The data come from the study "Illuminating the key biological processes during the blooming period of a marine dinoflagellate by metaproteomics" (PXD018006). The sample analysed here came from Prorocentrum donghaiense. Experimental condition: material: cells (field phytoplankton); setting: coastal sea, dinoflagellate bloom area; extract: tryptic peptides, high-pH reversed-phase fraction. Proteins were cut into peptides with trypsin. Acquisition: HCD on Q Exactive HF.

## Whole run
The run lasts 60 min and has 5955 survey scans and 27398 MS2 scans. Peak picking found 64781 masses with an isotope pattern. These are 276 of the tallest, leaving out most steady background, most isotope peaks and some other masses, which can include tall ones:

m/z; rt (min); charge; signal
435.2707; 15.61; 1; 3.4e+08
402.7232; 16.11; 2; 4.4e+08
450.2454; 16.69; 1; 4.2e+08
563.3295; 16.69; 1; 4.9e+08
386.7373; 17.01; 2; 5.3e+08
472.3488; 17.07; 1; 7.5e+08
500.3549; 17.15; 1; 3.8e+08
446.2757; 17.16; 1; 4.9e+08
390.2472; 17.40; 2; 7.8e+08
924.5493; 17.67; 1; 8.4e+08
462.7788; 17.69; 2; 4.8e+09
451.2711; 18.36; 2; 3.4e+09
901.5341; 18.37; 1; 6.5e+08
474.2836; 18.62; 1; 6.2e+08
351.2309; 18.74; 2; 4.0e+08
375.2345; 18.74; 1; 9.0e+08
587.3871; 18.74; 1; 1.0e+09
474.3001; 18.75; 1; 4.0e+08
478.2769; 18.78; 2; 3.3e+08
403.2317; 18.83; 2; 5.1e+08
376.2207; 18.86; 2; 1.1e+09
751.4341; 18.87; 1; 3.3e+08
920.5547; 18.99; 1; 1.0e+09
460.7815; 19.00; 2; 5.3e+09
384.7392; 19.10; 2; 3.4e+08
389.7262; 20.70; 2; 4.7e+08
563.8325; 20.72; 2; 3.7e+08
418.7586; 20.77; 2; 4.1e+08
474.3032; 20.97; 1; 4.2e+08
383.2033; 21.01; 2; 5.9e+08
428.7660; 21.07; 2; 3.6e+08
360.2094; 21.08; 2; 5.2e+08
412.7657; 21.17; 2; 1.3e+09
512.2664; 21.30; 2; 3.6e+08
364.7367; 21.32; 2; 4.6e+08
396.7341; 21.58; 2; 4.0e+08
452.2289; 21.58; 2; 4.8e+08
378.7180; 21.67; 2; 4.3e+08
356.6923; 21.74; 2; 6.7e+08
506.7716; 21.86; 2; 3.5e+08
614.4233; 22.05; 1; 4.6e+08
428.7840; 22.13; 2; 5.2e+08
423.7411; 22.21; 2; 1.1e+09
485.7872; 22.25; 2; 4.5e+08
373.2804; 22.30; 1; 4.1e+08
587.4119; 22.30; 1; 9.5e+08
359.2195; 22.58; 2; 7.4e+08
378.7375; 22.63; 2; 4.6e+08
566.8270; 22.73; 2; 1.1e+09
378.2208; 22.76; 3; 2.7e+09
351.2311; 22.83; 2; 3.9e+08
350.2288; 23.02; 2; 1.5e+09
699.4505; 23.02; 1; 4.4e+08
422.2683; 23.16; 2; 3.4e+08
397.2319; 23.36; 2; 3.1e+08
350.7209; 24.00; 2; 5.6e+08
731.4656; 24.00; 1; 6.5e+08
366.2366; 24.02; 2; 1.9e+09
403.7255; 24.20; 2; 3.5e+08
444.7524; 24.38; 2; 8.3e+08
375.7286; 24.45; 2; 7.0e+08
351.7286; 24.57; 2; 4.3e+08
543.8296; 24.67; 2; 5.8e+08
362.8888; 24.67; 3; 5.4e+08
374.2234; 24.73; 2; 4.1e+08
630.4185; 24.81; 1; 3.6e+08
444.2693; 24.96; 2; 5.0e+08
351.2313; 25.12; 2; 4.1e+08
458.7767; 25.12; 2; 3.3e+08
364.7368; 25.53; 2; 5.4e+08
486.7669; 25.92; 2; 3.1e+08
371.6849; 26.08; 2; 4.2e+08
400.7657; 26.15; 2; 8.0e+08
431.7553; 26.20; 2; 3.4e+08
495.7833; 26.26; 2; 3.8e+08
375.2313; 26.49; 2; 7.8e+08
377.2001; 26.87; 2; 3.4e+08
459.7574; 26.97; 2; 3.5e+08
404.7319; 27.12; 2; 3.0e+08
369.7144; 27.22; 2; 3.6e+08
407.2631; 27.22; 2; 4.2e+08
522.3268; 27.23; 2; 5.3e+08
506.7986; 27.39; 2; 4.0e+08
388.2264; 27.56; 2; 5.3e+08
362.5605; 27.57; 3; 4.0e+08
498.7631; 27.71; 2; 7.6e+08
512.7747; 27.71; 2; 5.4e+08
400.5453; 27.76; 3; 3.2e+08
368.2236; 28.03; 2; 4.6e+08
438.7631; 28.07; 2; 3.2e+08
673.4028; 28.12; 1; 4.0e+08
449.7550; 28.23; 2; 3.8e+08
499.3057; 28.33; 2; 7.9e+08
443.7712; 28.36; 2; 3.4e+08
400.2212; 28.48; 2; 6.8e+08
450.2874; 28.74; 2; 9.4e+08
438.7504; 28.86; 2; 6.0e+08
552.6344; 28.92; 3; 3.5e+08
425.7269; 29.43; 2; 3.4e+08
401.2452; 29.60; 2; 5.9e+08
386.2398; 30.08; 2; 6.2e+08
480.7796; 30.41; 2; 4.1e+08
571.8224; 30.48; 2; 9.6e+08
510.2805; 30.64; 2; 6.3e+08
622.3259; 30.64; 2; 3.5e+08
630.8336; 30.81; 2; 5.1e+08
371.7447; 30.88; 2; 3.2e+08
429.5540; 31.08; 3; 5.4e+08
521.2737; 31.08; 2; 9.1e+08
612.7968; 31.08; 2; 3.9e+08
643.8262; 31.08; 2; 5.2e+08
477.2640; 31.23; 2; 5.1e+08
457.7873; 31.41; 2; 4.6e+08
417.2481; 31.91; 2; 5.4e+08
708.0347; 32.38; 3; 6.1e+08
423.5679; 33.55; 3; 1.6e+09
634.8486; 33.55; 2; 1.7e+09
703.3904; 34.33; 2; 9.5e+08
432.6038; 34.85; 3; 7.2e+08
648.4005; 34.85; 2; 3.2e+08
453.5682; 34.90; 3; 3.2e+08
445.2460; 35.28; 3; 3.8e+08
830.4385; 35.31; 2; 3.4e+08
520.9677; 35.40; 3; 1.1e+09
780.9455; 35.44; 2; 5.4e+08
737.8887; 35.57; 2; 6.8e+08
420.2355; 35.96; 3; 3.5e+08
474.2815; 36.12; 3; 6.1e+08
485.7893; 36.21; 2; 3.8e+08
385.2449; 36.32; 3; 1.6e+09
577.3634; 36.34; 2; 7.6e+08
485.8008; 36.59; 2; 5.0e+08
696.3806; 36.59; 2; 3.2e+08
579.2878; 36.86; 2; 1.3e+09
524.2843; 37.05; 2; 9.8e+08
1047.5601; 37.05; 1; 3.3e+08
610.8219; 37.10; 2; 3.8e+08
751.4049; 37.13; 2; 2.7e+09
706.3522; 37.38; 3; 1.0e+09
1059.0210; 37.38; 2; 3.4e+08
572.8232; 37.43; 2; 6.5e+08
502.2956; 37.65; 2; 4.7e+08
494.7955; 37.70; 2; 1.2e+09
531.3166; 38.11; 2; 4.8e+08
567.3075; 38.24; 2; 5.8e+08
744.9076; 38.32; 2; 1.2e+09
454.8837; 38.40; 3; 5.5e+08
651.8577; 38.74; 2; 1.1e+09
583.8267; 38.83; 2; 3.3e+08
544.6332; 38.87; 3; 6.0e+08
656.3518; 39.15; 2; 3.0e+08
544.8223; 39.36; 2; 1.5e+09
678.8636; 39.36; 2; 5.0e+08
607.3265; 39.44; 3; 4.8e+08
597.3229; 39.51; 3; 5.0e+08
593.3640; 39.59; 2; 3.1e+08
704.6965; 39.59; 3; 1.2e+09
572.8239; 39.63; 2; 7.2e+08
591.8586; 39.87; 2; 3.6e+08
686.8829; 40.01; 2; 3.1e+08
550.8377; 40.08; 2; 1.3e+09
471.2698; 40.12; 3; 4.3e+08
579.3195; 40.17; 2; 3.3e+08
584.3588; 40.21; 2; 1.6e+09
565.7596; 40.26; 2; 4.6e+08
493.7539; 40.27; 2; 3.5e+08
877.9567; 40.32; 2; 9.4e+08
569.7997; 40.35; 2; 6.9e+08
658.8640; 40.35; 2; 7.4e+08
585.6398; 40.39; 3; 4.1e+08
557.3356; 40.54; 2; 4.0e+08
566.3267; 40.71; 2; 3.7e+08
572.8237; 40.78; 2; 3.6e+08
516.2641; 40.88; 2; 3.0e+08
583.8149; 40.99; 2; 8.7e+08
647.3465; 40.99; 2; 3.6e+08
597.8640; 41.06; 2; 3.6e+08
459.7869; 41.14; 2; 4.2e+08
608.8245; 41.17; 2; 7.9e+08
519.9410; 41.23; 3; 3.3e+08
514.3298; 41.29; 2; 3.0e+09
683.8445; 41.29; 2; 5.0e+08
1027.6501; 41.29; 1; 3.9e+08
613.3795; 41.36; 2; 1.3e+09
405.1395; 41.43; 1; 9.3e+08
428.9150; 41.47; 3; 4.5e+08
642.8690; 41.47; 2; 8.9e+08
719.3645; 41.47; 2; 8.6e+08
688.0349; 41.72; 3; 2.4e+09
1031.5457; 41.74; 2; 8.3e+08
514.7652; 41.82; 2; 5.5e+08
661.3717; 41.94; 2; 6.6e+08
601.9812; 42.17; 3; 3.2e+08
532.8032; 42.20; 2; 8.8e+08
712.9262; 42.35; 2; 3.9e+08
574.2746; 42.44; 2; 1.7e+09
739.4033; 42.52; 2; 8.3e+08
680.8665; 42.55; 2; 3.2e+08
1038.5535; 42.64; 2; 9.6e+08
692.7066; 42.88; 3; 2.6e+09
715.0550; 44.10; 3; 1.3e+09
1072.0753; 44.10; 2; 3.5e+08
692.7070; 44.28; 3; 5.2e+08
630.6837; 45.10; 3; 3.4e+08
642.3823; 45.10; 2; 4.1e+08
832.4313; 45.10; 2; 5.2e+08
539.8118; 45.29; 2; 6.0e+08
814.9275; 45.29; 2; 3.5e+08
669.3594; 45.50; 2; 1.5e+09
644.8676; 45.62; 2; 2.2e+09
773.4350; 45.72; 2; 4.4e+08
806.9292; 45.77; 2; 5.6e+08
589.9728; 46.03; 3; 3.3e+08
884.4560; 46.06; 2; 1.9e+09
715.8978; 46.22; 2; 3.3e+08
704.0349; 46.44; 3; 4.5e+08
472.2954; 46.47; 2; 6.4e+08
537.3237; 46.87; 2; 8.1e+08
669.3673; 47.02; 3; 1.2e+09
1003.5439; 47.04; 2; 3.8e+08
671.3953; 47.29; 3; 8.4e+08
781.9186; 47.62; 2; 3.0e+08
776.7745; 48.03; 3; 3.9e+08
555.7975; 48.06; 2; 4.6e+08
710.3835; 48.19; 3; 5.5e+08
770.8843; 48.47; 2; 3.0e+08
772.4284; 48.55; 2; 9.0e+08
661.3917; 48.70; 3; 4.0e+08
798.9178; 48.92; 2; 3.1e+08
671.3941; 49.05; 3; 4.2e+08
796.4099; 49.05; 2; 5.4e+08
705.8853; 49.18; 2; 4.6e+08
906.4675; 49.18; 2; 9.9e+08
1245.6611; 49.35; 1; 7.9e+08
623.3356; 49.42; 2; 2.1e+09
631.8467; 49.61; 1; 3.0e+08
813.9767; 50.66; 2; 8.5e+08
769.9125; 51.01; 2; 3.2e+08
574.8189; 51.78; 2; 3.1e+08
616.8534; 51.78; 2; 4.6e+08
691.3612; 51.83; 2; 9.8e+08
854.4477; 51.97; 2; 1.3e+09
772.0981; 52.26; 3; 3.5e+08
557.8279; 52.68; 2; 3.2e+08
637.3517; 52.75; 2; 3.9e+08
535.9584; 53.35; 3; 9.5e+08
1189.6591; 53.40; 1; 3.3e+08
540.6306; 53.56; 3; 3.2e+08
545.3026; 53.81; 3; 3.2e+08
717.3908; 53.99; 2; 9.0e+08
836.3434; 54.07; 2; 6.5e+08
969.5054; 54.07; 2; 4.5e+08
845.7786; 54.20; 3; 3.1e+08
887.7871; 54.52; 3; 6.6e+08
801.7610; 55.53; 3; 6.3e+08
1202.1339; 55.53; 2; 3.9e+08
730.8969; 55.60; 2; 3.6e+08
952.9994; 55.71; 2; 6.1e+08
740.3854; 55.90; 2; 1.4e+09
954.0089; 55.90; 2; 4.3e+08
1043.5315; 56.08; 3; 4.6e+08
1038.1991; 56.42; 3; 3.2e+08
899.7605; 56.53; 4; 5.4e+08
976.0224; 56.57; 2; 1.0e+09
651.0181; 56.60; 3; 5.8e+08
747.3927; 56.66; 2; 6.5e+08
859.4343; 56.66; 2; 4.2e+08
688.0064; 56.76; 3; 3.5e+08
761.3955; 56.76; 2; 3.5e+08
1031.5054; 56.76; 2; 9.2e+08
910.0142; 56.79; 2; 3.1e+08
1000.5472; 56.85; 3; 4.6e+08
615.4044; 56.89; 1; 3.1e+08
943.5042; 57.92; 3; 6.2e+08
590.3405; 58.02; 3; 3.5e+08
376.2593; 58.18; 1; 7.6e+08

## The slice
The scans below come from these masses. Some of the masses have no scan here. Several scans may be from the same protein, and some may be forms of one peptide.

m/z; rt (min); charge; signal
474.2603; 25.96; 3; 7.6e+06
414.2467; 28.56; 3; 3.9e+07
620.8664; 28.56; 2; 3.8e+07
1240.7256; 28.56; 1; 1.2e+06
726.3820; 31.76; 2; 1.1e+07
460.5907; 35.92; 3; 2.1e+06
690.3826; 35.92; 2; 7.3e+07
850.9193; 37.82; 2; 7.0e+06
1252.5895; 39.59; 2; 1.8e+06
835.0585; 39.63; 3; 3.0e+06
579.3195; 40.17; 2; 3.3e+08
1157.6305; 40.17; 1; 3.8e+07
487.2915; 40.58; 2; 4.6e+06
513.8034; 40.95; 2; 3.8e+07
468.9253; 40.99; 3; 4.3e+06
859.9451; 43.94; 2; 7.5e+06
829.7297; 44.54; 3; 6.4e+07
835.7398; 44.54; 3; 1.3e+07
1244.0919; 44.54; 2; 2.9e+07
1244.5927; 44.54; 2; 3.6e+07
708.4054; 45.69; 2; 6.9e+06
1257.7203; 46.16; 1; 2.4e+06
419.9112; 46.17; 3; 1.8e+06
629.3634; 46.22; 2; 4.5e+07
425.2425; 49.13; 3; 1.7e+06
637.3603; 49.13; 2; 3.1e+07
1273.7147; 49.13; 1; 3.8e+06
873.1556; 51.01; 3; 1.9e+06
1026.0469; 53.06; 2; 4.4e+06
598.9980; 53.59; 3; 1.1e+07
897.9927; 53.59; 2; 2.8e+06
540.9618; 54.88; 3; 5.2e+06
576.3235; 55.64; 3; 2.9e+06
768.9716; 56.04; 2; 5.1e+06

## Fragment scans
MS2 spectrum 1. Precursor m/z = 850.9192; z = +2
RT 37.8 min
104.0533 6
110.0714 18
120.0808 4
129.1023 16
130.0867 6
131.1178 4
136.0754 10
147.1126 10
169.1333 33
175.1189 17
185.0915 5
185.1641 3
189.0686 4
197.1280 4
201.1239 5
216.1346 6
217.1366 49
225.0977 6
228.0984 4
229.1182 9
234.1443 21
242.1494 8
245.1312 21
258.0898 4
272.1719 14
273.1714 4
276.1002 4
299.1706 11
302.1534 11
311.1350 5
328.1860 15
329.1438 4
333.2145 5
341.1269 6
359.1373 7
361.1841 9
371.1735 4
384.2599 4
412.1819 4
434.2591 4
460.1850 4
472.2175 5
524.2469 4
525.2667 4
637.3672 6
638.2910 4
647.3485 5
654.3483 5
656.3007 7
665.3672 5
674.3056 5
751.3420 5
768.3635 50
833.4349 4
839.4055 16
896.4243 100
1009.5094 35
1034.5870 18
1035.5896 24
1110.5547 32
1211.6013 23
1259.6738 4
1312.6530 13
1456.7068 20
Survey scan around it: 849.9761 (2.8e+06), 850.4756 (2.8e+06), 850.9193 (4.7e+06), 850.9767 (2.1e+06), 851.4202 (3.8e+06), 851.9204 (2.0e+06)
ID: IMGSTTTIGAPFYGER (prob. 99%)
Explained peaks:
- 104.0533: imm M
- 120.0808: imm F
- 136.0754: imm Y
- 175.1189: y1
- 189.0686: int(MG)
- 217.1366: a2
- 242.1494: int(IGA)
- 245.1312: b2
- 258.0898: int(MGS-18)
- 276.1002: int(MGS)
- 302.1534: b3
- 361.1841: y3
- 371.1735: b4-18
- 472.2175: b5-18
- 524.2469: y4
- 751.3420: y6-17
- 768.3635: y6
- 839.4055: y7
- 896.4243: y8
- 1009.5094: y9
- 1110.5547: y10
- 1211.6013: y11
- 1312.6530: y12
- 1456.7068: y14

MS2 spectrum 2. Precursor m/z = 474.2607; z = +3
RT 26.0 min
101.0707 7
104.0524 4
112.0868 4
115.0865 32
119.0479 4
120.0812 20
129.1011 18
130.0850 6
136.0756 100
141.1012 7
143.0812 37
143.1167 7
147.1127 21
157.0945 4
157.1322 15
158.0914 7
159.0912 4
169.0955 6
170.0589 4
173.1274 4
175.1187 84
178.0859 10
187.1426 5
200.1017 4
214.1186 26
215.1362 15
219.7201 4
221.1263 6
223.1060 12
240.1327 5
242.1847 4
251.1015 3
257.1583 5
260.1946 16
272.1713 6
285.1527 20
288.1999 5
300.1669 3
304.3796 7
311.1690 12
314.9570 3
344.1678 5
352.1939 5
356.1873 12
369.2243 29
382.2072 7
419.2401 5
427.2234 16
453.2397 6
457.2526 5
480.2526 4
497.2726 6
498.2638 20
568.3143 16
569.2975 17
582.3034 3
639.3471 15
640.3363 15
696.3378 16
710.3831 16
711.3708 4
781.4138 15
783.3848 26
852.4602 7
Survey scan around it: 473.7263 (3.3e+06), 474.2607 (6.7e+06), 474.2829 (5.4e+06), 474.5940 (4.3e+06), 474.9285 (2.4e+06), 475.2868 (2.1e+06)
ID: unidentified

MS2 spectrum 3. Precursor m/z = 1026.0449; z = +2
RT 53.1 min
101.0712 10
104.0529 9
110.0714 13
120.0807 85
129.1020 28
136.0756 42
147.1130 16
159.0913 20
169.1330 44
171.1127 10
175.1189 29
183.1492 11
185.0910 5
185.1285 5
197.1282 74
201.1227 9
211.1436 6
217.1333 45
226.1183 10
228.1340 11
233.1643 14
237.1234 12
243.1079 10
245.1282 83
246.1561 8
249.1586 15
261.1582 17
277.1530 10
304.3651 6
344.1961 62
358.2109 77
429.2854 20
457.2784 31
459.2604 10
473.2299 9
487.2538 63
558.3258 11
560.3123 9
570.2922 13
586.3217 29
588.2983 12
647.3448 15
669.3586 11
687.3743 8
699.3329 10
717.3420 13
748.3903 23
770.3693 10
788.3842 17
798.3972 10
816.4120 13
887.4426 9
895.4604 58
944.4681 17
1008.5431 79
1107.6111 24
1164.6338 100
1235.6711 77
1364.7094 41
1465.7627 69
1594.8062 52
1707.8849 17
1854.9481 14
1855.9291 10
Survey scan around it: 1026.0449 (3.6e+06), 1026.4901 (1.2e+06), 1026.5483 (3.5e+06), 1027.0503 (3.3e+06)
ID: VPFLETEAGVIFTSNSIAR (prob. 99%)
Explained peaks:
- 120.0807: imm F
- 169.1330: a2
- 175.1189: y1
- 185.1285: int(IA)
- 197.1282: b2
- 201.1227: int(SI)
- 217.1333: int(PF-28)
- 228.1340: int(AGV)
- 233.1643: int(FL-28)
- 245.1282: int(PF)
- 246.1561: y2
- 261.1582: int(FL)
- 344.1961: b3
- 358.2109: int(PFL)
- 429.2854: a4
- 457.2784: b4
- 487.2538: int(PFLE)
- 558.3258: a5
- 560.3123: y5
- 586.3217: b5
- 588.2983: int(PFLET)
- 647.3448: y6
- 669.3586: b6-18
- 687.3743: b6
- 717.3420: int(PFLETE)
- 748.3903: y7
- 798.3972: b7-18
- 816.4120: b7
- 887.4426: b8
- 895.4604: y8
- 944.4681: b9
- 1008.5431: y9
- 1107.6111: y10
- 1164.6338: y11
- 1235.6711: y12
- 1364.7094: y13
- 1465.7627: y14
- 1594.8062: y15
- 1707.8849: y16
- 1854.9481: y17

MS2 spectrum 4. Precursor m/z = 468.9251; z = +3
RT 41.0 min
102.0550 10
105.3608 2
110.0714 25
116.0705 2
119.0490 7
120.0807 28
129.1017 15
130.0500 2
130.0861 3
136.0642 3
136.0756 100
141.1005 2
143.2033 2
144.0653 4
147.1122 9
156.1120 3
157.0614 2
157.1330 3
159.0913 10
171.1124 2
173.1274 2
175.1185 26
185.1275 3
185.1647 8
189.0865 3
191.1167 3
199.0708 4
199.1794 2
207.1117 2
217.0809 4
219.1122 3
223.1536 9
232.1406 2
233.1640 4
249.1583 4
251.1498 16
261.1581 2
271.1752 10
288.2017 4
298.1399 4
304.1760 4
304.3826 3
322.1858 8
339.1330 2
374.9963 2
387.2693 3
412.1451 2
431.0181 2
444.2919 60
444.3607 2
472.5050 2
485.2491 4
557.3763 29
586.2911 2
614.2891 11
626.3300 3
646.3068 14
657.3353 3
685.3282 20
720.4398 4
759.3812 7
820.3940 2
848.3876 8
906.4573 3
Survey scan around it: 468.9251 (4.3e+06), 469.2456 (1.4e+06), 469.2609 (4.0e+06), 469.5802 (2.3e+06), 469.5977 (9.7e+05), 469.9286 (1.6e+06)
ID: HLAYEAYLGVLR (prob. 99%)
Explained peaks:
- 102.0550: imm E
- 110.0714: imm H
- 136.0756: imm Y
- 157.1330: int(LA-28)
- 171.1124: int(LG)
- 175.1185: y1
- 185.1275: int(LA)
- 223.1536: a2
- 251.1498: b2
- 271.1752: y2-17
- 288.2017: y2
- 304.1760: b3-18
- 322.1858: b3
- 387.2693: y3
- 444.2919: y4
- 485.2491: b4
- 557.3763: y5
- 614.2891: b5
- 657.3353: a6
- 685.3282: b6
- 720.4398: y6
- 820.3940: a7
- 848.3876: b7

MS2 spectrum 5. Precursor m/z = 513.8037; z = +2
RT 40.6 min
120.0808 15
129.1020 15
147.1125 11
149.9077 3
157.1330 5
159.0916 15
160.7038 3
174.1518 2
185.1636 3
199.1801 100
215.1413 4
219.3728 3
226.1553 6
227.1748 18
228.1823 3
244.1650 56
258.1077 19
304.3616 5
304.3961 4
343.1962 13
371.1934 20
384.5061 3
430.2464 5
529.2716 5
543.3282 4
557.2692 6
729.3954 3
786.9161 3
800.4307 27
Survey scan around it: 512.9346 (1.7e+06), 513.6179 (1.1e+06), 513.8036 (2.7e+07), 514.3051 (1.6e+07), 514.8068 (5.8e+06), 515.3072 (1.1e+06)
ID: IIAADLWPK (prob. 99%)
Explained peaks:
- 129.1020: y1-18
- 147.1125: y1
- 159.0916: imm W
- 199.1801: a2
- 226.1553: y2-18
- 227.1748: b2
- 244.1650: y2
- 258.1077: int(AAD)
- 371.1934: int(IAAD)
- 430.2464: y3
- 543.3282: y4
- 729.3954: y6
- 800.4307: y7

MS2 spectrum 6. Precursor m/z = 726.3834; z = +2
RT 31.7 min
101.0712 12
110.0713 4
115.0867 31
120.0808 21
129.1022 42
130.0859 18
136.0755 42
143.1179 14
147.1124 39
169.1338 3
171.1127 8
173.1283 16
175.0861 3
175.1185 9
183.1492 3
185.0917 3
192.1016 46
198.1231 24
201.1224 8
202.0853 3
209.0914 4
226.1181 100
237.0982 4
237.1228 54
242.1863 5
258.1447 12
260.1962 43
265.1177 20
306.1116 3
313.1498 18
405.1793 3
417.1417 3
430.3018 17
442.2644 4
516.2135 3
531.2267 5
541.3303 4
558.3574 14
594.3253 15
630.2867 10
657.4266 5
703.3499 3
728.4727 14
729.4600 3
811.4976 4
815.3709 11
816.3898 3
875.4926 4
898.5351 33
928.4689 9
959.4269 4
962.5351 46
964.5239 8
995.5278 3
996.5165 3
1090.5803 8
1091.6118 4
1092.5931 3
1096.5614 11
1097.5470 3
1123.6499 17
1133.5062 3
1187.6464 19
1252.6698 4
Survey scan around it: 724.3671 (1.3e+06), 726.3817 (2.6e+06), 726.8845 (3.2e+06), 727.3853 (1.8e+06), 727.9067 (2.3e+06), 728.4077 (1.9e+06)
ID: YTPQSMSVQGILK (prob. 99%)
Explained peaks:
- 101.0712: imm Q
- 129.1022: y1-18
- 130.0859: y1-17
- 136.0755: imm Y
- 147.1124: y1
- 237.1228: a2
- 242.1863: y2-18
- 260.1962: y2
- 265.1177: b2
- 306.1116: int(SMS)
- 313.1498: int(PQS)
- 405.1793: int(SMSV)
- 430.3018: y4
- 541.3303: y5-17
- 558.3574: y5
- 594.3253: y11^2+
- 630.2867: int(PQSMSV)
- 657.4266: y6
- 875.4926: y8
- 962.5351: y9
- 1090.5803: y10
- 1187.6464: y11

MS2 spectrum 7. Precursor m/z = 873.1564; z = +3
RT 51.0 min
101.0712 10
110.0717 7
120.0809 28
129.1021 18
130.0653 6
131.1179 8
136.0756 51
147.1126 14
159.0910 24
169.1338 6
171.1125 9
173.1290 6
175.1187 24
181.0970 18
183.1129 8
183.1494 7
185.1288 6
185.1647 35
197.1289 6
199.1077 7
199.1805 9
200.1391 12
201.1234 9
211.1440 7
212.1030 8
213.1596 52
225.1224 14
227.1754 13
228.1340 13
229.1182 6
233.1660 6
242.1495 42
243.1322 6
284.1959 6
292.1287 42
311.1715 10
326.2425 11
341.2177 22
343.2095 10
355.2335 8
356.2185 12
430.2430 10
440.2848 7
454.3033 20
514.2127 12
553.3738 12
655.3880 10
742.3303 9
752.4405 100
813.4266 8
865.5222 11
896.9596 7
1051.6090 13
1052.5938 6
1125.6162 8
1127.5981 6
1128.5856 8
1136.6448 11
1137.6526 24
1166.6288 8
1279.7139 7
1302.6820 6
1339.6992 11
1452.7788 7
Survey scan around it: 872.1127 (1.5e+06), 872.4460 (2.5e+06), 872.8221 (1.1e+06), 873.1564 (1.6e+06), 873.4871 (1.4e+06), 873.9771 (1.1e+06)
ID: VILQVLGTPTEADLDWLPPKSPAR picked at isotope +1 (prob. 99%)
Explained peaks:
- 101.0712: imm Q
- 159.0910: imm W
- 175.1187: y1
- 185.1647: a2
- 213.1596: b2
- 326.2425: b3
- 341.2177: int(LQV)
- 343.2095: y3
- 355.2335: int(ILQ)
- 430.2430: y4
- 454.3033: b4
- 514.2127: int(PTEAD)
- 553.3738: b5
- 655.3880: y6
- 752.4405: y7
- 865.5222: y8
- 896.9596: y16^2+
- 1051.6090: y9
- 1166.6288: y10
- 1279.7139: y11

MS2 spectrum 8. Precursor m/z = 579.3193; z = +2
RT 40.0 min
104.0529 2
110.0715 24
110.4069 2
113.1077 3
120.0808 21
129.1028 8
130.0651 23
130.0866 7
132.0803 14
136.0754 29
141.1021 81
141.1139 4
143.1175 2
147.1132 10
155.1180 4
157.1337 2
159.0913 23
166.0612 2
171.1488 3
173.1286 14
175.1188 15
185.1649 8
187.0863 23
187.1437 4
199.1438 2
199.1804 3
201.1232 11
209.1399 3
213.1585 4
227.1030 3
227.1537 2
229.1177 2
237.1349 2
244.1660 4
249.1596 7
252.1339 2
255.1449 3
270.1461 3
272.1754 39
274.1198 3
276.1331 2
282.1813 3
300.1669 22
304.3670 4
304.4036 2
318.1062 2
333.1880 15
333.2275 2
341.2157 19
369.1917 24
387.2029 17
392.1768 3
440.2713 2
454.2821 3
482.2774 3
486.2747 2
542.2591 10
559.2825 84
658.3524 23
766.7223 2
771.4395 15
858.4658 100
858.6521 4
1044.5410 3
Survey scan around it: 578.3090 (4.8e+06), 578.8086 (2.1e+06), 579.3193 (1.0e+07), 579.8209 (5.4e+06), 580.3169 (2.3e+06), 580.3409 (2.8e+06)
ID: LWSLVPEGTR (prob. 99%)
Explained peaks:
- 159.0913: imm W
- 173.1286: int(SL-28)
- 175.1188: y1
- 185.1649: int(LV-28)
- 201.1232: int(SL)
- 213.1585: int(LV)
- 227.1030: int(PE)
- 272.1754: a2
- 274.1198: int(WS)
- 300.1669: b2
- 333.1880: y3
- 369.1917: b3-18
- 387.2029: b3
- 482.2774: b4-18
- 542.2591: y5-17
- 559.2825: y5
- 658.3524: y6
- 771.4395: y7
- 858.4658: y8
- 1044.5410: y9

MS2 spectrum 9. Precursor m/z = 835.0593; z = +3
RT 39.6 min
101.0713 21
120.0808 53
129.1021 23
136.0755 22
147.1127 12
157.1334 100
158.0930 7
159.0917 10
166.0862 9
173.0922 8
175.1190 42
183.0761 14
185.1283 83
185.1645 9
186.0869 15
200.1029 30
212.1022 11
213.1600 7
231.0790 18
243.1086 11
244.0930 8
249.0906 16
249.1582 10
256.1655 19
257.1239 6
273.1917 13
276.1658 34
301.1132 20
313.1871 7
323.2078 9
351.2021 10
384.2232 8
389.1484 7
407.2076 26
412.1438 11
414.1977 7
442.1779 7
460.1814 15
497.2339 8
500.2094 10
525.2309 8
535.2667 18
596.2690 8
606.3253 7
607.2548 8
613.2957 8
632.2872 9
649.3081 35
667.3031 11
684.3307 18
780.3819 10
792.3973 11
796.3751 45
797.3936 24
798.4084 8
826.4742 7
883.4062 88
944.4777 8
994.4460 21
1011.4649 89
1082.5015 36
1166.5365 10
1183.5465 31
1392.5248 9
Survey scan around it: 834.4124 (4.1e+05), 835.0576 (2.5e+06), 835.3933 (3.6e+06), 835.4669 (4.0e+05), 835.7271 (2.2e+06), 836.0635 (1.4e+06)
ID: AIAQGNELFAGTM(ox)TAQSFNQMTR (prob. 99%)
Explained peaks:
- 101.0713: imm Q
- 120.0808: imm F
- 157.1334: a2
- 158.0930: y1-17
- 173.0922: int(TA)
- 175.1190: y1
- 185.1283: b2
- 186.0869: int(QG)
- 200.1029: int(AQ)
- 231.0790: int(TM(ox)-18)
- 243.1086: int(NQ)
- 244.0930: int(NE)
- 249.0906: int(TM(ox))
- 256.1655: b3
- 257.1239: int(AQG)
- 276.1658: y2
- 301.1132: int(GNE)
- 313.1871: int(IAQ)
- 384.2232: b4
- 407.2076: y3
- 414.1977: int(GNEL)
- 497.2339: y8-18^2+
- 535.2667: y4
- 632.2872: y5-17
- 649.3081: y5
- 667.3031: b7-17
- 684.3307: b7
- 780.3819: b8-17
- 796.3751: y6
- 883.4062: y7
- 944.4777: b9
- 994.4460: y8-17
- 1011.4649: y8
- 1082.5015: y9
- 1183.5465: y10

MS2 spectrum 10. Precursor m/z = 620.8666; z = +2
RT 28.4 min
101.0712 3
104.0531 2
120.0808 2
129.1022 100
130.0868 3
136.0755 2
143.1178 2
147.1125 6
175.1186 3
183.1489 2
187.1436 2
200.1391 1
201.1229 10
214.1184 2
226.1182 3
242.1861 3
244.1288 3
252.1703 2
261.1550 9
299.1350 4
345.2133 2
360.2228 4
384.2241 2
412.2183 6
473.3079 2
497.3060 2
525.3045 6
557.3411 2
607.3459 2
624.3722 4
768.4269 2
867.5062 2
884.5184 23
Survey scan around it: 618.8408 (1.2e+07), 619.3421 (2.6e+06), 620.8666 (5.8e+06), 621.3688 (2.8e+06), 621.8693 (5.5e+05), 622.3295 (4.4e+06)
ID: DLKPSNILVNK (prob. 99%)
Explained peaks:
- 129.1022: y1-18
- 130.0868: y1-17
- 147.1125: y1
- 201.1229: a2
- 244.1288: y2-17
- 261.1550: y2
- 299.1350: int(PSN)
- 360.2228: y3
- 412.2183: int(PSNI)
- 473.3079: y4
- 525.3045: int(PSNIL)
- 624.3722: int(PSNILV)
- 768.4269: b7
- 884.5184: y8

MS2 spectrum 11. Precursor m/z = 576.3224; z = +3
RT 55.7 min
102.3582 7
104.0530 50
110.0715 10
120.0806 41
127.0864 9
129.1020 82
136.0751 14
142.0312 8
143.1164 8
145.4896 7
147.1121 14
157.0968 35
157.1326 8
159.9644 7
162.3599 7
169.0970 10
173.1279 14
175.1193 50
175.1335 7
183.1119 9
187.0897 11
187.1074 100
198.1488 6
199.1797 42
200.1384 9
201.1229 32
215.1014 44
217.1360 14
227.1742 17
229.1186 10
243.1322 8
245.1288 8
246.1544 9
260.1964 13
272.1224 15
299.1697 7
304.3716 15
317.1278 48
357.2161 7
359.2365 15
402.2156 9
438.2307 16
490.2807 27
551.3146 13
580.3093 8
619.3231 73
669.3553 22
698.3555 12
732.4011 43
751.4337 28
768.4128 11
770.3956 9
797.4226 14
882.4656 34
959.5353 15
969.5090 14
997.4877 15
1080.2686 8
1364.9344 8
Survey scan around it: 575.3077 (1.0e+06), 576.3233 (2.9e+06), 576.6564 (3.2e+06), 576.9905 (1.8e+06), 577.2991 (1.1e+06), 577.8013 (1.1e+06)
ID: IIDQQAVNLLEMLAR (prob. 99%)
Explained peaks:
- 104.0530: imm M
- 175.1193: y1
- 199.1797: a2
- 227.1742: b2
- 246.1544: y2
- 299.1697: int(QAV)
- 359.2365: y3
- 490.2807: y4
- 580.3093: b5-18
- 619.3231: y5
- 669.3553: b6
- 732.4011: y6
- 768.4128: b7
- 882.4656: b8
- 959.5353: y8

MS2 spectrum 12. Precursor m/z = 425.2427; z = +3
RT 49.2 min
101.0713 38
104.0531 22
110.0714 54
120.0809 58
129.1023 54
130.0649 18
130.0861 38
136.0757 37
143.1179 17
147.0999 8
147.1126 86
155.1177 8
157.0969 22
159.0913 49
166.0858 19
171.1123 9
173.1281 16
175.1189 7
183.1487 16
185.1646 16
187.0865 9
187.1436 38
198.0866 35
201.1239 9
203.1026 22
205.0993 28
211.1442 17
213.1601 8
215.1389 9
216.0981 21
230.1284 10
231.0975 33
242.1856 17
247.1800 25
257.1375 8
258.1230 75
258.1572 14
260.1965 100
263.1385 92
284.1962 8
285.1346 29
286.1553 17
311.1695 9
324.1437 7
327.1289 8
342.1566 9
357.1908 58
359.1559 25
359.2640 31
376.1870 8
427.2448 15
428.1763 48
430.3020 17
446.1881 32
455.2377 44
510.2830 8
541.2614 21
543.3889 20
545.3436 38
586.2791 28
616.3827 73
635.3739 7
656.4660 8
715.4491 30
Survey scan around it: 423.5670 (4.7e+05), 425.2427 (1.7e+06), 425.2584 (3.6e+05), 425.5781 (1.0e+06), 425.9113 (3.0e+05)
ID: TEQSIVAWVLK (prob. 99%)
Explained peaks:
- 101.0713: imm Q
- 129.1023: y1-18
- 130.0861: y1-17
- 147.1126: y1
- 159.0913: imm W
- 203.1026: a2
- 231.0975: b2
- 242.1856: y2-18
- 260.1965: y2
- 284.1962: int(IVA)
- 357.1908: int(VAW)
- 359.1559: b3
- 359.2640: y3
- 428.1763: b4-18
- 446.1881: b4
- 541.2614: b5-18
- 545.3436: y4
- 616.3827: y5
- 715.4491: y6

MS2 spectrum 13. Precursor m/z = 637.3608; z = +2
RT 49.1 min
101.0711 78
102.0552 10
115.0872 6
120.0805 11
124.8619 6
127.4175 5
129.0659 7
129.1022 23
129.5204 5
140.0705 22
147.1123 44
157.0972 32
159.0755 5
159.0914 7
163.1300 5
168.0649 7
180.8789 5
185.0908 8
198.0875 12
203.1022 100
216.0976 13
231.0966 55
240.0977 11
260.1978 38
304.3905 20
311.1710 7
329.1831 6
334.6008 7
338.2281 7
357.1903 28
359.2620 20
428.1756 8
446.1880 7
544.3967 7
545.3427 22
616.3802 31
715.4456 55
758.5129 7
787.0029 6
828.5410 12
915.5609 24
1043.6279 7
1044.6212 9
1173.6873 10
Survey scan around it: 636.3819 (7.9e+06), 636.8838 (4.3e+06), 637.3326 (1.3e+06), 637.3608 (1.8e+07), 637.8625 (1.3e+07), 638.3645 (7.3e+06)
The same neutral mass as scan 12, at another charge and at about the same time. Shared peaks include scan 12's b2, b4, y1, y2, y3, y4, y5 and y6.
ID: TEQSIVAWVLK (prob. 99%)
Explained peaks:
- 101.0711: imm Q
- 102.0552: imm E
- 129.1022: y1-18
- 147.1123: y1
- 159.0914: imm W
- 198.0875: int(QS-18)
- 203.1022: a2
- 216.0976: int(QS)
- 231.0966: b2
- 260.1978: y2
- 311.1710: int(QSI-18)
- 329.1831: int(QSI)
- 357.1903: int(VAW)
- 359.2620: y3
- 428.1756: b4-18
- 446.1880: b4
- 545.3427: y4
- 616.3802: y5
- 715.4456: y6
- 828.5410: y7
- 915.5609: y8
- 1043.6279: y9

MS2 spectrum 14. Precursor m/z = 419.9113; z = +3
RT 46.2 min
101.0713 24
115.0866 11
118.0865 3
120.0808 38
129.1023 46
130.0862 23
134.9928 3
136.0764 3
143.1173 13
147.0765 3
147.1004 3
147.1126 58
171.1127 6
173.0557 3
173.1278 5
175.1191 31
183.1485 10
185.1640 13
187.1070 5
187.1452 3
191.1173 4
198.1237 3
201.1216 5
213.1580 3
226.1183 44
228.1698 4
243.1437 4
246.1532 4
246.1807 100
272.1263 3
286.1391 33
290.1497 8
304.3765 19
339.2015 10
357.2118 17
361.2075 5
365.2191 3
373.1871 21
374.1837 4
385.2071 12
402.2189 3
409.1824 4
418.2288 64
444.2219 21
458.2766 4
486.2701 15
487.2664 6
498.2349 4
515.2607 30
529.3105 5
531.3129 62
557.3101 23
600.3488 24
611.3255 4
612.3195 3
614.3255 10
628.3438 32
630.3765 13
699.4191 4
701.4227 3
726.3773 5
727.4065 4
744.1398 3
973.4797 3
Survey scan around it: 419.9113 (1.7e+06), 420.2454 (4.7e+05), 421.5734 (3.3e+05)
ID: LPQFAAVLGDVK (prob. 99%)
Explained peaks:
- 101.0713: imm Q
- 120.0808: imm F
- 129.1023: y1-18
- 130.0862: y1-17
- 143.1173: int(AV-28)
- 147.1126: y1
- 171.1127: int(AV)
- 173.0557: int(GD)
- 183.1485: a2
- 185.1640: int(VL-28)
- 198.1237: int(PQ-28)
- 213.1580: int(VL)
- 226.1183: int(PQ)
- 228.1698: y2-18
- 246.1807: y2
- 286.1391: int(LGD)
- 290.1497: int(FAA)
- 339.2015: b3
- 361.2075: y3
- 373.1871: int(PQF)
- 385.2071: int(VLGD)
- 418.2288: y4
- 444.2219: int(PQFA)
- 458.2766: a4
- 486.2701: b4
- 515.2607: int(PQFAA)
- 529.3105: a5
- 531.3129: y5
- 557.3101: b5
- 600.3488: a6
- 614.3255: int(PQFAAV)
- 628.3438: b6
- 630.3765: y6
- 699.4191: a7
- 701.4227: y7
- 727.4065: b7

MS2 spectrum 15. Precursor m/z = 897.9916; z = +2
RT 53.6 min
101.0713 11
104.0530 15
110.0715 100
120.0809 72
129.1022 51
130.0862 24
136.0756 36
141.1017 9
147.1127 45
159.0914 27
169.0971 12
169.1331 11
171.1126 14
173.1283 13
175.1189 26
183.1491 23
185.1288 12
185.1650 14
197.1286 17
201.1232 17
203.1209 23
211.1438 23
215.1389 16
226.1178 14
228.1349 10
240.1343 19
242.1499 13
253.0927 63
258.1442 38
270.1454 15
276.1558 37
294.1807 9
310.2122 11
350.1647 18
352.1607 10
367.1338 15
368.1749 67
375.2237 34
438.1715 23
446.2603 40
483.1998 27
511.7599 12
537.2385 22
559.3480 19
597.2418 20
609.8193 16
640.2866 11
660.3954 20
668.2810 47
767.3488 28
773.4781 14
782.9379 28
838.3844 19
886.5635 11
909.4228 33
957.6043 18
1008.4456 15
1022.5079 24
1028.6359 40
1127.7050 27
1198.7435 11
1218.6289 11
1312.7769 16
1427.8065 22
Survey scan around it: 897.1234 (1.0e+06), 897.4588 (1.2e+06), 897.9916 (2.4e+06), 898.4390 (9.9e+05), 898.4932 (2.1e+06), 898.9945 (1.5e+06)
ID: MVHDNAVAALLTLAVEK (prob. 99%)
Explained peaks:
- 104.0530: imm M
- 110.0715: imm H
- 129.1022: y1-18
- 130.0862: y1-17
- 147.1127: y1
- 171.1126: int(AV)
- 185.1288: int(AL)
- 197.1286: int(LT-18)
- 203.1209: a2
- 215.1389: int(LT)
- 242.1499: int(AVA)
- 253.0927: int(HD)
- 258.1442: y2-18
- 276.1558: y2
- 350.1647: b3-18
- 352.1607: int(VHD)
- 367.1338: int(HDN)
- 368.1749: b3
- 375.2237: y3
- 438.1715: int(HDNA)
- 446.2603: y4
- 483.1998: b4
- 511.7599: b10^2+
- 559.3480: y5
- 597.2418: b5
- 609.8193: b12-18^2+
- 640.2866: a6
- 660.3954: y6
- 668.2810: b6
- 767.3488: b7
- 773.4781: y7
- 782.9379: y15^2+
- 838.3844: b8
- 886.5635: y8
- 909.4228: b9
- 957.6043: y9
- 1022.5079: b10
- 1028.6359: y10
- 1127.7050: y11
- 1198.7435: y12
- 1218.6289: b12-18
- 1312.7769: y13
- 1427.8065: y14

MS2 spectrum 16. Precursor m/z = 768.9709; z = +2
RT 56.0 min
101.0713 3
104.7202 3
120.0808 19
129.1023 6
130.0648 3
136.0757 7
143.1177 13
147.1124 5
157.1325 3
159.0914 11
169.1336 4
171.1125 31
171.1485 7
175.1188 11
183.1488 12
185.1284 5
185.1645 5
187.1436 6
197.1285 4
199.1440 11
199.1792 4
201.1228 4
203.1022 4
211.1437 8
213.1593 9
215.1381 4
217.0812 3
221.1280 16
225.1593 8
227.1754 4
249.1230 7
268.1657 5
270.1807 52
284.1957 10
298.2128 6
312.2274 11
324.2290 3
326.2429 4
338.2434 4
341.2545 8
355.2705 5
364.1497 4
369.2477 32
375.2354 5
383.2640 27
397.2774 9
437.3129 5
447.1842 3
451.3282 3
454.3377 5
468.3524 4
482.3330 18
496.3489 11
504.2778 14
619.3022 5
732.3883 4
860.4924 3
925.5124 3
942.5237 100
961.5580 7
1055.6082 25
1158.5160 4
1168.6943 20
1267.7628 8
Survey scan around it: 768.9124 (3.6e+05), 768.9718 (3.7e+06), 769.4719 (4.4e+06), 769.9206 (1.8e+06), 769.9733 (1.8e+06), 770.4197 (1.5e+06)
ID: AVVVLLPLLDEVTR (prob. 99%)
Explained peaks:
- 143.1177: a2
- 171.1125: b2
- 171.1485: int(VV-28)
- 175.1188: y1
- 183.1488: int(LP-28)
- 185.1645: int(VL-28)
- 199.1440: int(VV)
- 199.1792: int(LL-28)
- 201.1228: int(VT)
- 211.1437: int(LP)
- 213.1593: int(VL)
- 227.1754: int(LL)
- 270.1807: b3
- 298.2128: int(VVV)
- 312.2274: int(VVL)
- 324.2290: int(LLP)
- 326.2429: int(VLL)
- 341.2545: a4
- 369.2477: b4
- 375.2354: y3
- 437.3129: int(LLPL)
- 454.3377: a5
- 482.3330: b5
- 504.2778: y4
- 619.3022: y5
- 732.3883: y6
- 942.5237: y8
- 1055.6082: y9
- 1168.6943: y10
- 1267.7628: y11

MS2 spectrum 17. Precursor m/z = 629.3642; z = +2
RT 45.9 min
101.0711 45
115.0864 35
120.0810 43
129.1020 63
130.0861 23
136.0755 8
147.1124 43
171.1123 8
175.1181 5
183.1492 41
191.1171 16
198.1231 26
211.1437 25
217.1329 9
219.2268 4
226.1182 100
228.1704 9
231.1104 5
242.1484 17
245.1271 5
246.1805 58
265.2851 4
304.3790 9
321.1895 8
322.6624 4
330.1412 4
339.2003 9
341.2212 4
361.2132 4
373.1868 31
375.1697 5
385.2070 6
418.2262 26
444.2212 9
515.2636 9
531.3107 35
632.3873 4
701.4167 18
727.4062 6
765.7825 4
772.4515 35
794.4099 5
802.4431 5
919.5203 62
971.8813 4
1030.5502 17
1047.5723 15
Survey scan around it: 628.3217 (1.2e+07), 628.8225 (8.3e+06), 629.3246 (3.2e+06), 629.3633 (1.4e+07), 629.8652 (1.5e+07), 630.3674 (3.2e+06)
The same neutral mass as scan 14, at another charge and at about the same time. Shared peaks include that scan's b3, b7, y1, y2, y4, y5 and y7.
ID: LPQFAAVLGDVK (prob. 99%)
Explained peaks:
- 101.0711: imm Q
- 120.0810: imm F
- 129.1020: y1-18
- 130.0861: y1-17
- 147.1124: y1
- 171.1123: int(AV)
- 183.1492: a2
- 198.1231: int(PQ-28)
- 211.1437: b2
- 226.1182: int(PQ)
- 228.1704: y2-18
- 242.1484: int(AAV)
- 246.1805: y2
- 321.1895: b3-18
- 339.2003: b3
- 373.1868: int(PQF)
- 385.2070: int(VLGD)
- 418.2262: y4
- 444.2212: int(PQFA)
- 531.3107: y5
- 701.4167: y7
- 727.4062: b7
- 772.4515: y8
- 919.5203: y9
- 1030.5502: y10-17
- 1047.5723: y10

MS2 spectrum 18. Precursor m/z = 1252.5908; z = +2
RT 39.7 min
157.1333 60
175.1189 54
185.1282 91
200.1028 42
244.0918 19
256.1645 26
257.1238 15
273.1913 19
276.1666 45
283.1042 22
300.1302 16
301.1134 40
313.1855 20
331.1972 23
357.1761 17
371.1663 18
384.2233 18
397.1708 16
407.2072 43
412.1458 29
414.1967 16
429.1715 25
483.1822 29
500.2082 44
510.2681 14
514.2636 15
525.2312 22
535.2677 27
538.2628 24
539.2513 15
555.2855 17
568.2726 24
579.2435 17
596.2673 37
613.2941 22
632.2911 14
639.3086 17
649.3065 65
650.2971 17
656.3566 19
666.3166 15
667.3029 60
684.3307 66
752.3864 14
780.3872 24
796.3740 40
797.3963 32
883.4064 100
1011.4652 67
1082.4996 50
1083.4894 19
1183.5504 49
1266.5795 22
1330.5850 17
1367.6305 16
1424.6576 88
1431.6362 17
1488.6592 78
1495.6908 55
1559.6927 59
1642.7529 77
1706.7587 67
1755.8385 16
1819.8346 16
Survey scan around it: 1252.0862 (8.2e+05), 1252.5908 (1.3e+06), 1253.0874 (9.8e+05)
ID: AIAQGNELFAGTM(ox)TAQSFNQMTR picked at isotope +1 (prob. 99%)
Explained peaks:
- 157.1333: a2
- 175.1189: y1
- 185.1282: b2
- 200.1028: int(AQ)
- 244.0918: int(NE)
- 256.1645: b3
- 257.1238: int(AQG)
- 276.1666: y2
- 283.1042: int(GNE-18)
- 300.1302: int(QGN)
- 301.1134: int(GNE)
- 313.1855: int(IAQ)
- 357.1761: int(NEL)
- 371.1663: int(AQGN)
- 384.2233: b4
- 407.2072: y3
- 414.1967: int(GNEL)
- 429.1715: int(QGNE)
- 535.2677: y4
- 538.2628: b6-17
- 555.2855: b6
- 649.3065: y5
- 666.3166: b7-18
- 667.3029: b7-17
- 684.3307: b7
- 780.3872: b8-17
- 796.3740: y6
- 883.4064: y7
- 1011.4652: y8
- 1082.4996: y9
- 1183.5504: y10
- 1266.5795: y11-64
- 1330.5850: y11
- 1367.6305: y12-64
- 1424.6576: y13-64
- 1431.6362: y12
- 1488.6592: y13
- 1495.6908: y14-64
- 1559.6927: y14
- 1642.7529: y15-64
- 1706.7587: y15
- 1755.8385: y16-64
- 1819.8346: y16

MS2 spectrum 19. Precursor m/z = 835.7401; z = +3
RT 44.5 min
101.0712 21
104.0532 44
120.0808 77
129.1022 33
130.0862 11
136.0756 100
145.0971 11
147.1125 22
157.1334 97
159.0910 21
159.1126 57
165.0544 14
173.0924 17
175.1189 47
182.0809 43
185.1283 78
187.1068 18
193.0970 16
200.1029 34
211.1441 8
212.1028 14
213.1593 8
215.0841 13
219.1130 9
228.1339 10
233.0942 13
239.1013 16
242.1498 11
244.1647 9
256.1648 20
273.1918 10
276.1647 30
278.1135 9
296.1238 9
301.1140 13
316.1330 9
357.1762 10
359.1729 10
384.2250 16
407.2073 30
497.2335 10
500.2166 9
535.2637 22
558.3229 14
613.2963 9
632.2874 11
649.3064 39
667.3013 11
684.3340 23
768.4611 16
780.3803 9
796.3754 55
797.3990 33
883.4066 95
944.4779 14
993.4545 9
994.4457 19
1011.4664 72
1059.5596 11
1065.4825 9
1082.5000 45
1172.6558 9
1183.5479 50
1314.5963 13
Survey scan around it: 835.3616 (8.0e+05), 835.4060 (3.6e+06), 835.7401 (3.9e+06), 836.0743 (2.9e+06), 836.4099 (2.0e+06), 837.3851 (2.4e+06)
ID: AIAQGNELFAGTM(ox)TAQSFNQMTR picked at isotope +2 (prob. 90%)
Explained peaks:
- 101.0712: imm Q
- 104.0532: imm M
- 120.0808: imm F
- 145.0971: int(TA-28)
- 157.1334: a2
- 173.0924: int(TA)
- 175.1189: y1
- 185.1283: b2
- 200.1029: int(AQ)
- 215.0841: int(MT-18)
- 219.1130: int(FA)
- 233.0942: int(MT)
- 256.1648: b3
- 276.1647: y2
- 301.1140: int(GNE)
- 357.1762: int(NEL)
- 384.2250: b4
- 407.2073: y3
- 497.2335: y8-18^2+
- 535.2637: y4
- 632.2874: y5-17
- 649.3064: y5
- 667.3013: b7-17
- 684.3340: b7
- 780.3803: b8-17
- 796.3754: y6
- 883.4066: y7
- 944.4779: b9
- 993.4545: y8-18
- 994.4457: y8-17
- 1011.4664: y8
- 1065.4825: y9-17
- 1082.5000: y9
- 1183.5479: y10

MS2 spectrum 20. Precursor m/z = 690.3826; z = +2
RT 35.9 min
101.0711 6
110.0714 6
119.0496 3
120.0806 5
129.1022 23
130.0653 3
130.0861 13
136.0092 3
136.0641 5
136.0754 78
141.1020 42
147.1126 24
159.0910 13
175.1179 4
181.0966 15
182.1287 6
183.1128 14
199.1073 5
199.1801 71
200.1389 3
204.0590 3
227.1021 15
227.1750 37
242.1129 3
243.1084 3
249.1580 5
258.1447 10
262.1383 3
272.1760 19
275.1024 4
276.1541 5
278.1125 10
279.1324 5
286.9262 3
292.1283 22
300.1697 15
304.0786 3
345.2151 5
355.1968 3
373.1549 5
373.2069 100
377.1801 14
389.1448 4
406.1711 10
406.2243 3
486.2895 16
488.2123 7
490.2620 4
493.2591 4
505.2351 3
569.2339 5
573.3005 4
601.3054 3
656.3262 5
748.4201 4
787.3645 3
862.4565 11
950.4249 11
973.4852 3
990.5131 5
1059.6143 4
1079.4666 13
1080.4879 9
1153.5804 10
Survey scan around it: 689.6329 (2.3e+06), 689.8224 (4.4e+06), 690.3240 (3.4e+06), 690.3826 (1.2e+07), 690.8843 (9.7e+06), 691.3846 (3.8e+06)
ID: ILYQNYVIPEK (prob. 99%)
Explained peaks:
- 101.0711: imm Q
- 129.1022: y1-18
- 130.0861: y1-17
- 136.0754: imm Y
- 147.1126: y1
- 199.1073: int(PE-28)
- 199.1801: a2
- 227.1021: int(PE)
- 227.1750: b2
- 243.1084: int(QN)
- 258.1447: y2-18
- 276.1541: y2
- 278.1125: int(NY)
- 292.1283: int(YQ)
- 355.1968: y3-18
- 373.2069: y3
- 377.1801: int(NYV)
- 406.1711: int(YQN)
- 486.2895: y4
- 490.2620: int(NYVI)
- 505.2351: int(QNYV)
- 569.2339: int(YQNY)
- 748.4201: y6
- 862.4565: y7
- 973.4852: y8-17
- 990.5131: y8
- 1153.5804: y9

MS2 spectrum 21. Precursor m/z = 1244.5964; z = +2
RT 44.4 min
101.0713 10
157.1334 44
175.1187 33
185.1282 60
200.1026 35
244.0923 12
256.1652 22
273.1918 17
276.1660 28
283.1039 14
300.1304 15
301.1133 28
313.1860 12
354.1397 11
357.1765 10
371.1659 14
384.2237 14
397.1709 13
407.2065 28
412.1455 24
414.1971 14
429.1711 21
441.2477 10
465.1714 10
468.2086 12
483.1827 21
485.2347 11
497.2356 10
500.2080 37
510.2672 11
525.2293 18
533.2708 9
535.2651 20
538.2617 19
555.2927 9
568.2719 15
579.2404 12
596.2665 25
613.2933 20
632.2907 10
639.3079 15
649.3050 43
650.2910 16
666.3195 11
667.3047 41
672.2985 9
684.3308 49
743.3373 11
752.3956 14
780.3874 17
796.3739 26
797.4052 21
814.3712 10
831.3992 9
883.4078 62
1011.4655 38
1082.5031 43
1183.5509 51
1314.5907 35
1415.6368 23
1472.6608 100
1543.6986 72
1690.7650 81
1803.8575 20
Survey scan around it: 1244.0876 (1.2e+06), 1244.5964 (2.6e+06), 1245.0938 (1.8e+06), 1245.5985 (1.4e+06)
ID: AIAQGNELFAGTMTAQSFNQMTR picked at isotope +1 (prob. 99%)
Explained peaks:
- 101.0713: imm Q
- 157.1334: a2
- 175.1187: y1
- 185.1282: b2
- 200.1026: int(AQ)
- 244.0923: int(NE)
- 256.1652: b3
- 276.1660: y2
- 283.1039: int(GNE-18)
- 300.1304: int(QGN)
- 301.1133: int(GNE)
- 313.1860: int(IAQ)
- 357.1765: int(NEL)
- 371.1659: int(AQGN)
- 384.2237: b4
- 407.2065: y3
- 414.1971: int(GNEL)
- 429.1711: int(QGNE)
- 441.2477: b5
- 535.2651: y4
- 538.2617: b6-17
- 555.2927: b6
- 649.3050: y5
- 666.3195: b7-18
- 667.3047: b7-17
- 684.3308: b7
- 780.3874: b8-17
- 796.3739: y6
- 883.4078: y7
- 1011.4655: y8
- 1082.5031: y9
- 1183.5509: y10
- 1314.5907: y11
- 1415.6368: y12
- 1472.6608: y13
- 1543.6986: y14
- 1690.7650: y15
- 1803.8575: y16

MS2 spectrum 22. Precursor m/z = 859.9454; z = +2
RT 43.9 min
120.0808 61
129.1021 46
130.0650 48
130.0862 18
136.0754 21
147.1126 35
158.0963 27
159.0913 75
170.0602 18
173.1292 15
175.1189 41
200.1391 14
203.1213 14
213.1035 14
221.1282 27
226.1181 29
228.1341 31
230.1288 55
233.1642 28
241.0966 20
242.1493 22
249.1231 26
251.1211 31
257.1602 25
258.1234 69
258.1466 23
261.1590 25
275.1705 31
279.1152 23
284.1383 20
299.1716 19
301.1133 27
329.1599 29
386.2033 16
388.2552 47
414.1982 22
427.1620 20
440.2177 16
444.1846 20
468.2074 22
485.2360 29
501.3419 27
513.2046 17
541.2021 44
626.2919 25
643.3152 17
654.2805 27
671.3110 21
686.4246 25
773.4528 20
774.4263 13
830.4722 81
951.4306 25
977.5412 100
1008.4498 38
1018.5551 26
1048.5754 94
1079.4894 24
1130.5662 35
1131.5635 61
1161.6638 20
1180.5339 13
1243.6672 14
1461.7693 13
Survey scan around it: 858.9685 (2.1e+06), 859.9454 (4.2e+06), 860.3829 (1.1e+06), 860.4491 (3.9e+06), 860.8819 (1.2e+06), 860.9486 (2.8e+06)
ID: WAADNLAFGSGGALLQK (prob. 99%)
Explained peaks:
- 120.0808: imm F
- 129.1021: y1-18
- 130.0862: y1-17
- 147.1126: y1
- 159.0913: imm W
- 200.1391: int(NL-28)
- 228.1341: int(NL)
- 230.1288: a2
- 242.1493: int(LQ)
- 257.1602: y2-18
- 258.1234: b2
- 258.1466: y2-17
- 275.1705: y2
- 299.1716: int(NLA)
- 301.1133: int(ADN)
- 329.1599: b3
- 388.2552: y3
- 414.1982: int(ADNL)
- 444.1846: b4
- 501.3419: y4
- 541.2021: b5-17
- 643.3152: a6
- 654.2805: b6-17
- 671.3110: b6
- 686.4246: y7
- 773.4528: y8
- 830.4722: y9
- 977.5412: y10
- 1048.5754: y11
- 1161.6638: y12
- 1461.7693: y15

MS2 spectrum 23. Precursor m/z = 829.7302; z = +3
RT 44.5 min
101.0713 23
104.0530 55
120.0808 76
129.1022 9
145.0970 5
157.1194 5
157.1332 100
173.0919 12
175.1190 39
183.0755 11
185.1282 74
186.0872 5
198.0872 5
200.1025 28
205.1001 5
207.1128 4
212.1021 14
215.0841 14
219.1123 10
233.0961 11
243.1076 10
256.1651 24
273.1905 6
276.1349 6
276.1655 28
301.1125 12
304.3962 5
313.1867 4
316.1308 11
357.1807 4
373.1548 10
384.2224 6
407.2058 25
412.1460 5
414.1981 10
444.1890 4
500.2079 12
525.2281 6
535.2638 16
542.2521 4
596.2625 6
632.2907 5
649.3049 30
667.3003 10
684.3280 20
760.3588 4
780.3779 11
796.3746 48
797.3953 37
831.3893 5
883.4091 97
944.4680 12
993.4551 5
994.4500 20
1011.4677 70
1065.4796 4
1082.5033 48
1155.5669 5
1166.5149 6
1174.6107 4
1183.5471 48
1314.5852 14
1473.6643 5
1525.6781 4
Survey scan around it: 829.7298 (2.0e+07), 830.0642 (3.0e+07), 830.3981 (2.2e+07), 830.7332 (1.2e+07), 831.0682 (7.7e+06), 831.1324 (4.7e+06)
Against scan 9, this peptide measures about 15.99 Da lighter. The peaks in common include that scan's y3, y4, y5, y6, y7, y8, y9 and y10.
ID: AIAQGNELFAGTMTAQSFNQMTR (prob. 99%)
Explained peaks:
- 101.0713: imm Q
- 104.0530: imm M
- 120.0808: imm F
- 145.0970: int(TA-28)
- 157.1332: a2
- 173.0919: int(TA)
- 175.1190: y1
- 185.1282: b2
- 186.0872: int(QG)
- 200.1025: int(AQ)
- 205.1001: int(TM-28)
- 215.0841: int(TM-18)
- 219.1123: int(FA)
- 233.0961: int(TM)
- 243.1076: int(NQ)
- 256.1651: b3
- 276.1349: int(FAG)
- 276.1655: y2
- 301.1125: int(GNE)
- 313.1867: int(IAQ)
- 384.2224: b4
- 407.2058: y3
- 414.1981: int(GNEL)
- 535.2638: y4
- 649.3049: y5
- 667.3003: b7-17
- 684.3280: b7
- 780.3779: b8-17
- 796.3746: y6
- 883.4091: y7
- 993.4551: y8-18
- 1011.4677: y8
- 1065.4796: y9-17
- 1082.5033: y9
- 1155.5669: b12-18
- 1166.5149: y10-17
- 1183.5471: y10
- 1314.5852: y11
- 1525.6781: y14-18

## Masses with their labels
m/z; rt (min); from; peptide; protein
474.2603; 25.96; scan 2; unknown; -
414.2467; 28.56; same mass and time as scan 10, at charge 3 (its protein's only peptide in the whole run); DLKPSNILVNK; Mitogen-activated protein kinase (A0ABN9USA2) (rests on one peptide)
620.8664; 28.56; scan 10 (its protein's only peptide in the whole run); DLKPSNILVNK; Mitogen-activated protein kinase (A0ABN9USA2) (rests on one peptide)
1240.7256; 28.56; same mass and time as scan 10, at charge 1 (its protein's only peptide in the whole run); DLKPSNILVNK; Mitogen-activated protein kinase (A0ABN9USA2) (rests on one peptide)
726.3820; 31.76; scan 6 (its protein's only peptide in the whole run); YTPQSMSVQGILK; Cilia- and flagella-associated protein 206 (A0ABN9WSZ1) (rests on one peptide)
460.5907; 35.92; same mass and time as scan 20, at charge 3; ILYQNYVIPEK; Cytochrome c domain-containing protein (A0ABN9SW50)
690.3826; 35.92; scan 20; ILYQNYVIPEK; Cytochrome c domain-containing protein (A0ABN9SW50)
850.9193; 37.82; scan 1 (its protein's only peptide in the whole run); IMGSTTTIGAPFYGER; PA domain-containing protein (A0ABN9V2F6) (rests on one peptide)
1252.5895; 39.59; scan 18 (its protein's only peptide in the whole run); AIAQGNELFAGTM(ox)TAQSFNQMTR picked at isotope +1; Ubiquitin-like domain-containing protein (A0ABN9PCL8) (rests on one peptide)
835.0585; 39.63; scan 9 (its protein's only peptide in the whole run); AIAQGNELFAGTM(ox)TAQSFNQMTR; Ubiquitin-like domain-containing protein (A0ABN9PCL8) (rests on one peptide)
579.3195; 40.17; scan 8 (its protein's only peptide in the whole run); LWSLVPEGTR; Large ribosomal subunit protein uL15/eL18 domain-containing protein (A0ABN9SAV6) (rests on one peptide)
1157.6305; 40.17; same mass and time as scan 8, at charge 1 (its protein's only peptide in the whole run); LWSLVPEGTR; Large ribosomal subunit protein uL15/eL18 domain-containing protein (A0ABN9SAV6) (rests on one peptide)
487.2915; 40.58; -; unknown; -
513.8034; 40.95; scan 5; IIAADLWPK; Cytochrome c domain-containing protein (A0ABN9SW50)
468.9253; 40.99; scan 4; HLAYEAYLGVLR; Uncharacterized protein (A0ABN9QDN7)
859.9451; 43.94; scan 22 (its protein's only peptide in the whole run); WAADNLAFGSGGALLQK; Nicotinamide phosphoribosyltransferase (A0ABN9WFH9) (rests on one peptide)
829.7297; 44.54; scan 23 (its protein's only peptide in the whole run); AIAQGNELFAGTMTAQSFNQMTR; Ubiquitin-like domain-containing protein (A0ABN9PCL8) (rests on one peptide)
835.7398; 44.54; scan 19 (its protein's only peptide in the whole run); AIAQGNELFAGTM(ox)TAQSFNQMTR picked at isotope +2; Ubiquitin-like domain-containing protein (A0ABN9PCL8) (rests on one peptide)
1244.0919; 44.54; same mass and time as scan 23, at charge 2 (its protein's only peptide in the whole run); AIAQGNELFAGTMTAQSFNQMTR; Ubiquitin-like domain-containing protein (A0ABN9PCL8) (rests on one peptide)
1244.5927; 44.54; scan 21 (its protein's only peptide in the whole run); AIAQGNELFAGTMTAQSFNQMTR picked at isotope +1; Ubiquitin-like domain-containing protein (A0ABN9PCL8) (rests on one peptide)
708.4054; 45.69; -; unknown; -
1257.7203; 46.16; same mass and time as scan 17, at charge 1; LPQFAAVLGDVK; GST C-terminal domain-containing protein (A0ABN9USA5)
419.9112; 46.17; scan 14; LPQFAAVLGDVK; GST C-terminal domain-containing protein (A0ABN9USA5)
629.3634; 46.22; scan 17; LPQFAAVLGDVK; GST C-terminal domain-containing protein (A0ABN9USA5)
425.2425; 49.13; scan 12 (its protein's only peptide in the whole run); TEQSIVAWVLK; Protein disulfide-isomerase (A0ABN9VTN5) (rests on one peptide)
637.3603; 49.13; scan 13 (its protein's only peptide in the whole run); TEQSIVAWVLK; Protein disulfide-isomerase (A0ABN9VTN5) (rests on one peptide)
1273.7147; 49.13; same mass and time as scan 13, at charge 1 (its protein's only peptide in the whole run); TEQSIVAWVLK; Protein disulfide-isomerase (A0ABN9VTN5) (rests on one peptide)
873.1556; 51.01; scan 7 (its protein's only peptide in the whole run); VILQVLGTPTEADLDWLPPKSPAR picked at isotope +1; a variant or close relative of Mitogen-activated protein kinase (A0ABN9USA2) (rests on one peptide)
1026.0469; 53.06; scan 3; VPFLETEAGVIFTSNSIAR; GST C-terminal domain-containing protein (A0ABN9USA5)
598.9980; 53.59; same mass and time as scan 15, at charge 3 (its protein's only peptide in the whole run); MVHDNAVAALLTLAVEK; HEAT repeat-containing protein 1 (A0ABN9QPJ9) (rests on one peptide)
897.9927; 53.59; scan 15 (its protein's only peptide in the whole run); MVHDNAVAALLTLAVEK; HEAT repeat-containing protein 1 (A0ABN9QPJ9) (rests on one peptide)
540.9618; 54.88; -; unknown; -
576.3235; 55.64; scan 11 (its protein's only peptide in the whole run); IIDQQAVNLLEMLAR; Guanylate-binding protein N-terminal domain-containing protein (A0ABN9UDM8) (rests on one peptide)
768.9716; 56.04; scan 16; AVVVLLPLLDEVTR; Uncharacterized protein (A0ABN9QDN7)

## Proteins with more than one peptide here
- Scans 3, 14 and 17: 2 peptides of GST C-terminal domain-containing protein (PCOR1329_LOCUS51177, A0ABN9USA5, Prorocentrum cordatum). These scans cover residues 60-78 and 202-213 of its 278 residues.
- Scans 4 and 16: 2 peptides of Uncharacterized protein (PCOR1329_LOCUS10165, A0ABN9QDN7, Prorocentrum cordatum). These scans cover residues 107-120 and 148-159 of its 191 residues.
- Scans 5 and 20: 2 peptides of Cytochrome c domain-containing protein (PCOR1329_LOCUS33126, A0ABN9SW50, Prorocentrum cordatum). These scans cover residues 335-343 and 359-369 of its 377 residues.
- Scans 7 and 10: 2 peptides of Mitogen-activated protein kinase (PCOR1329_LOCUS51119, A0ABN9USA2, Prorocentrum cordatum) or of its close relatives.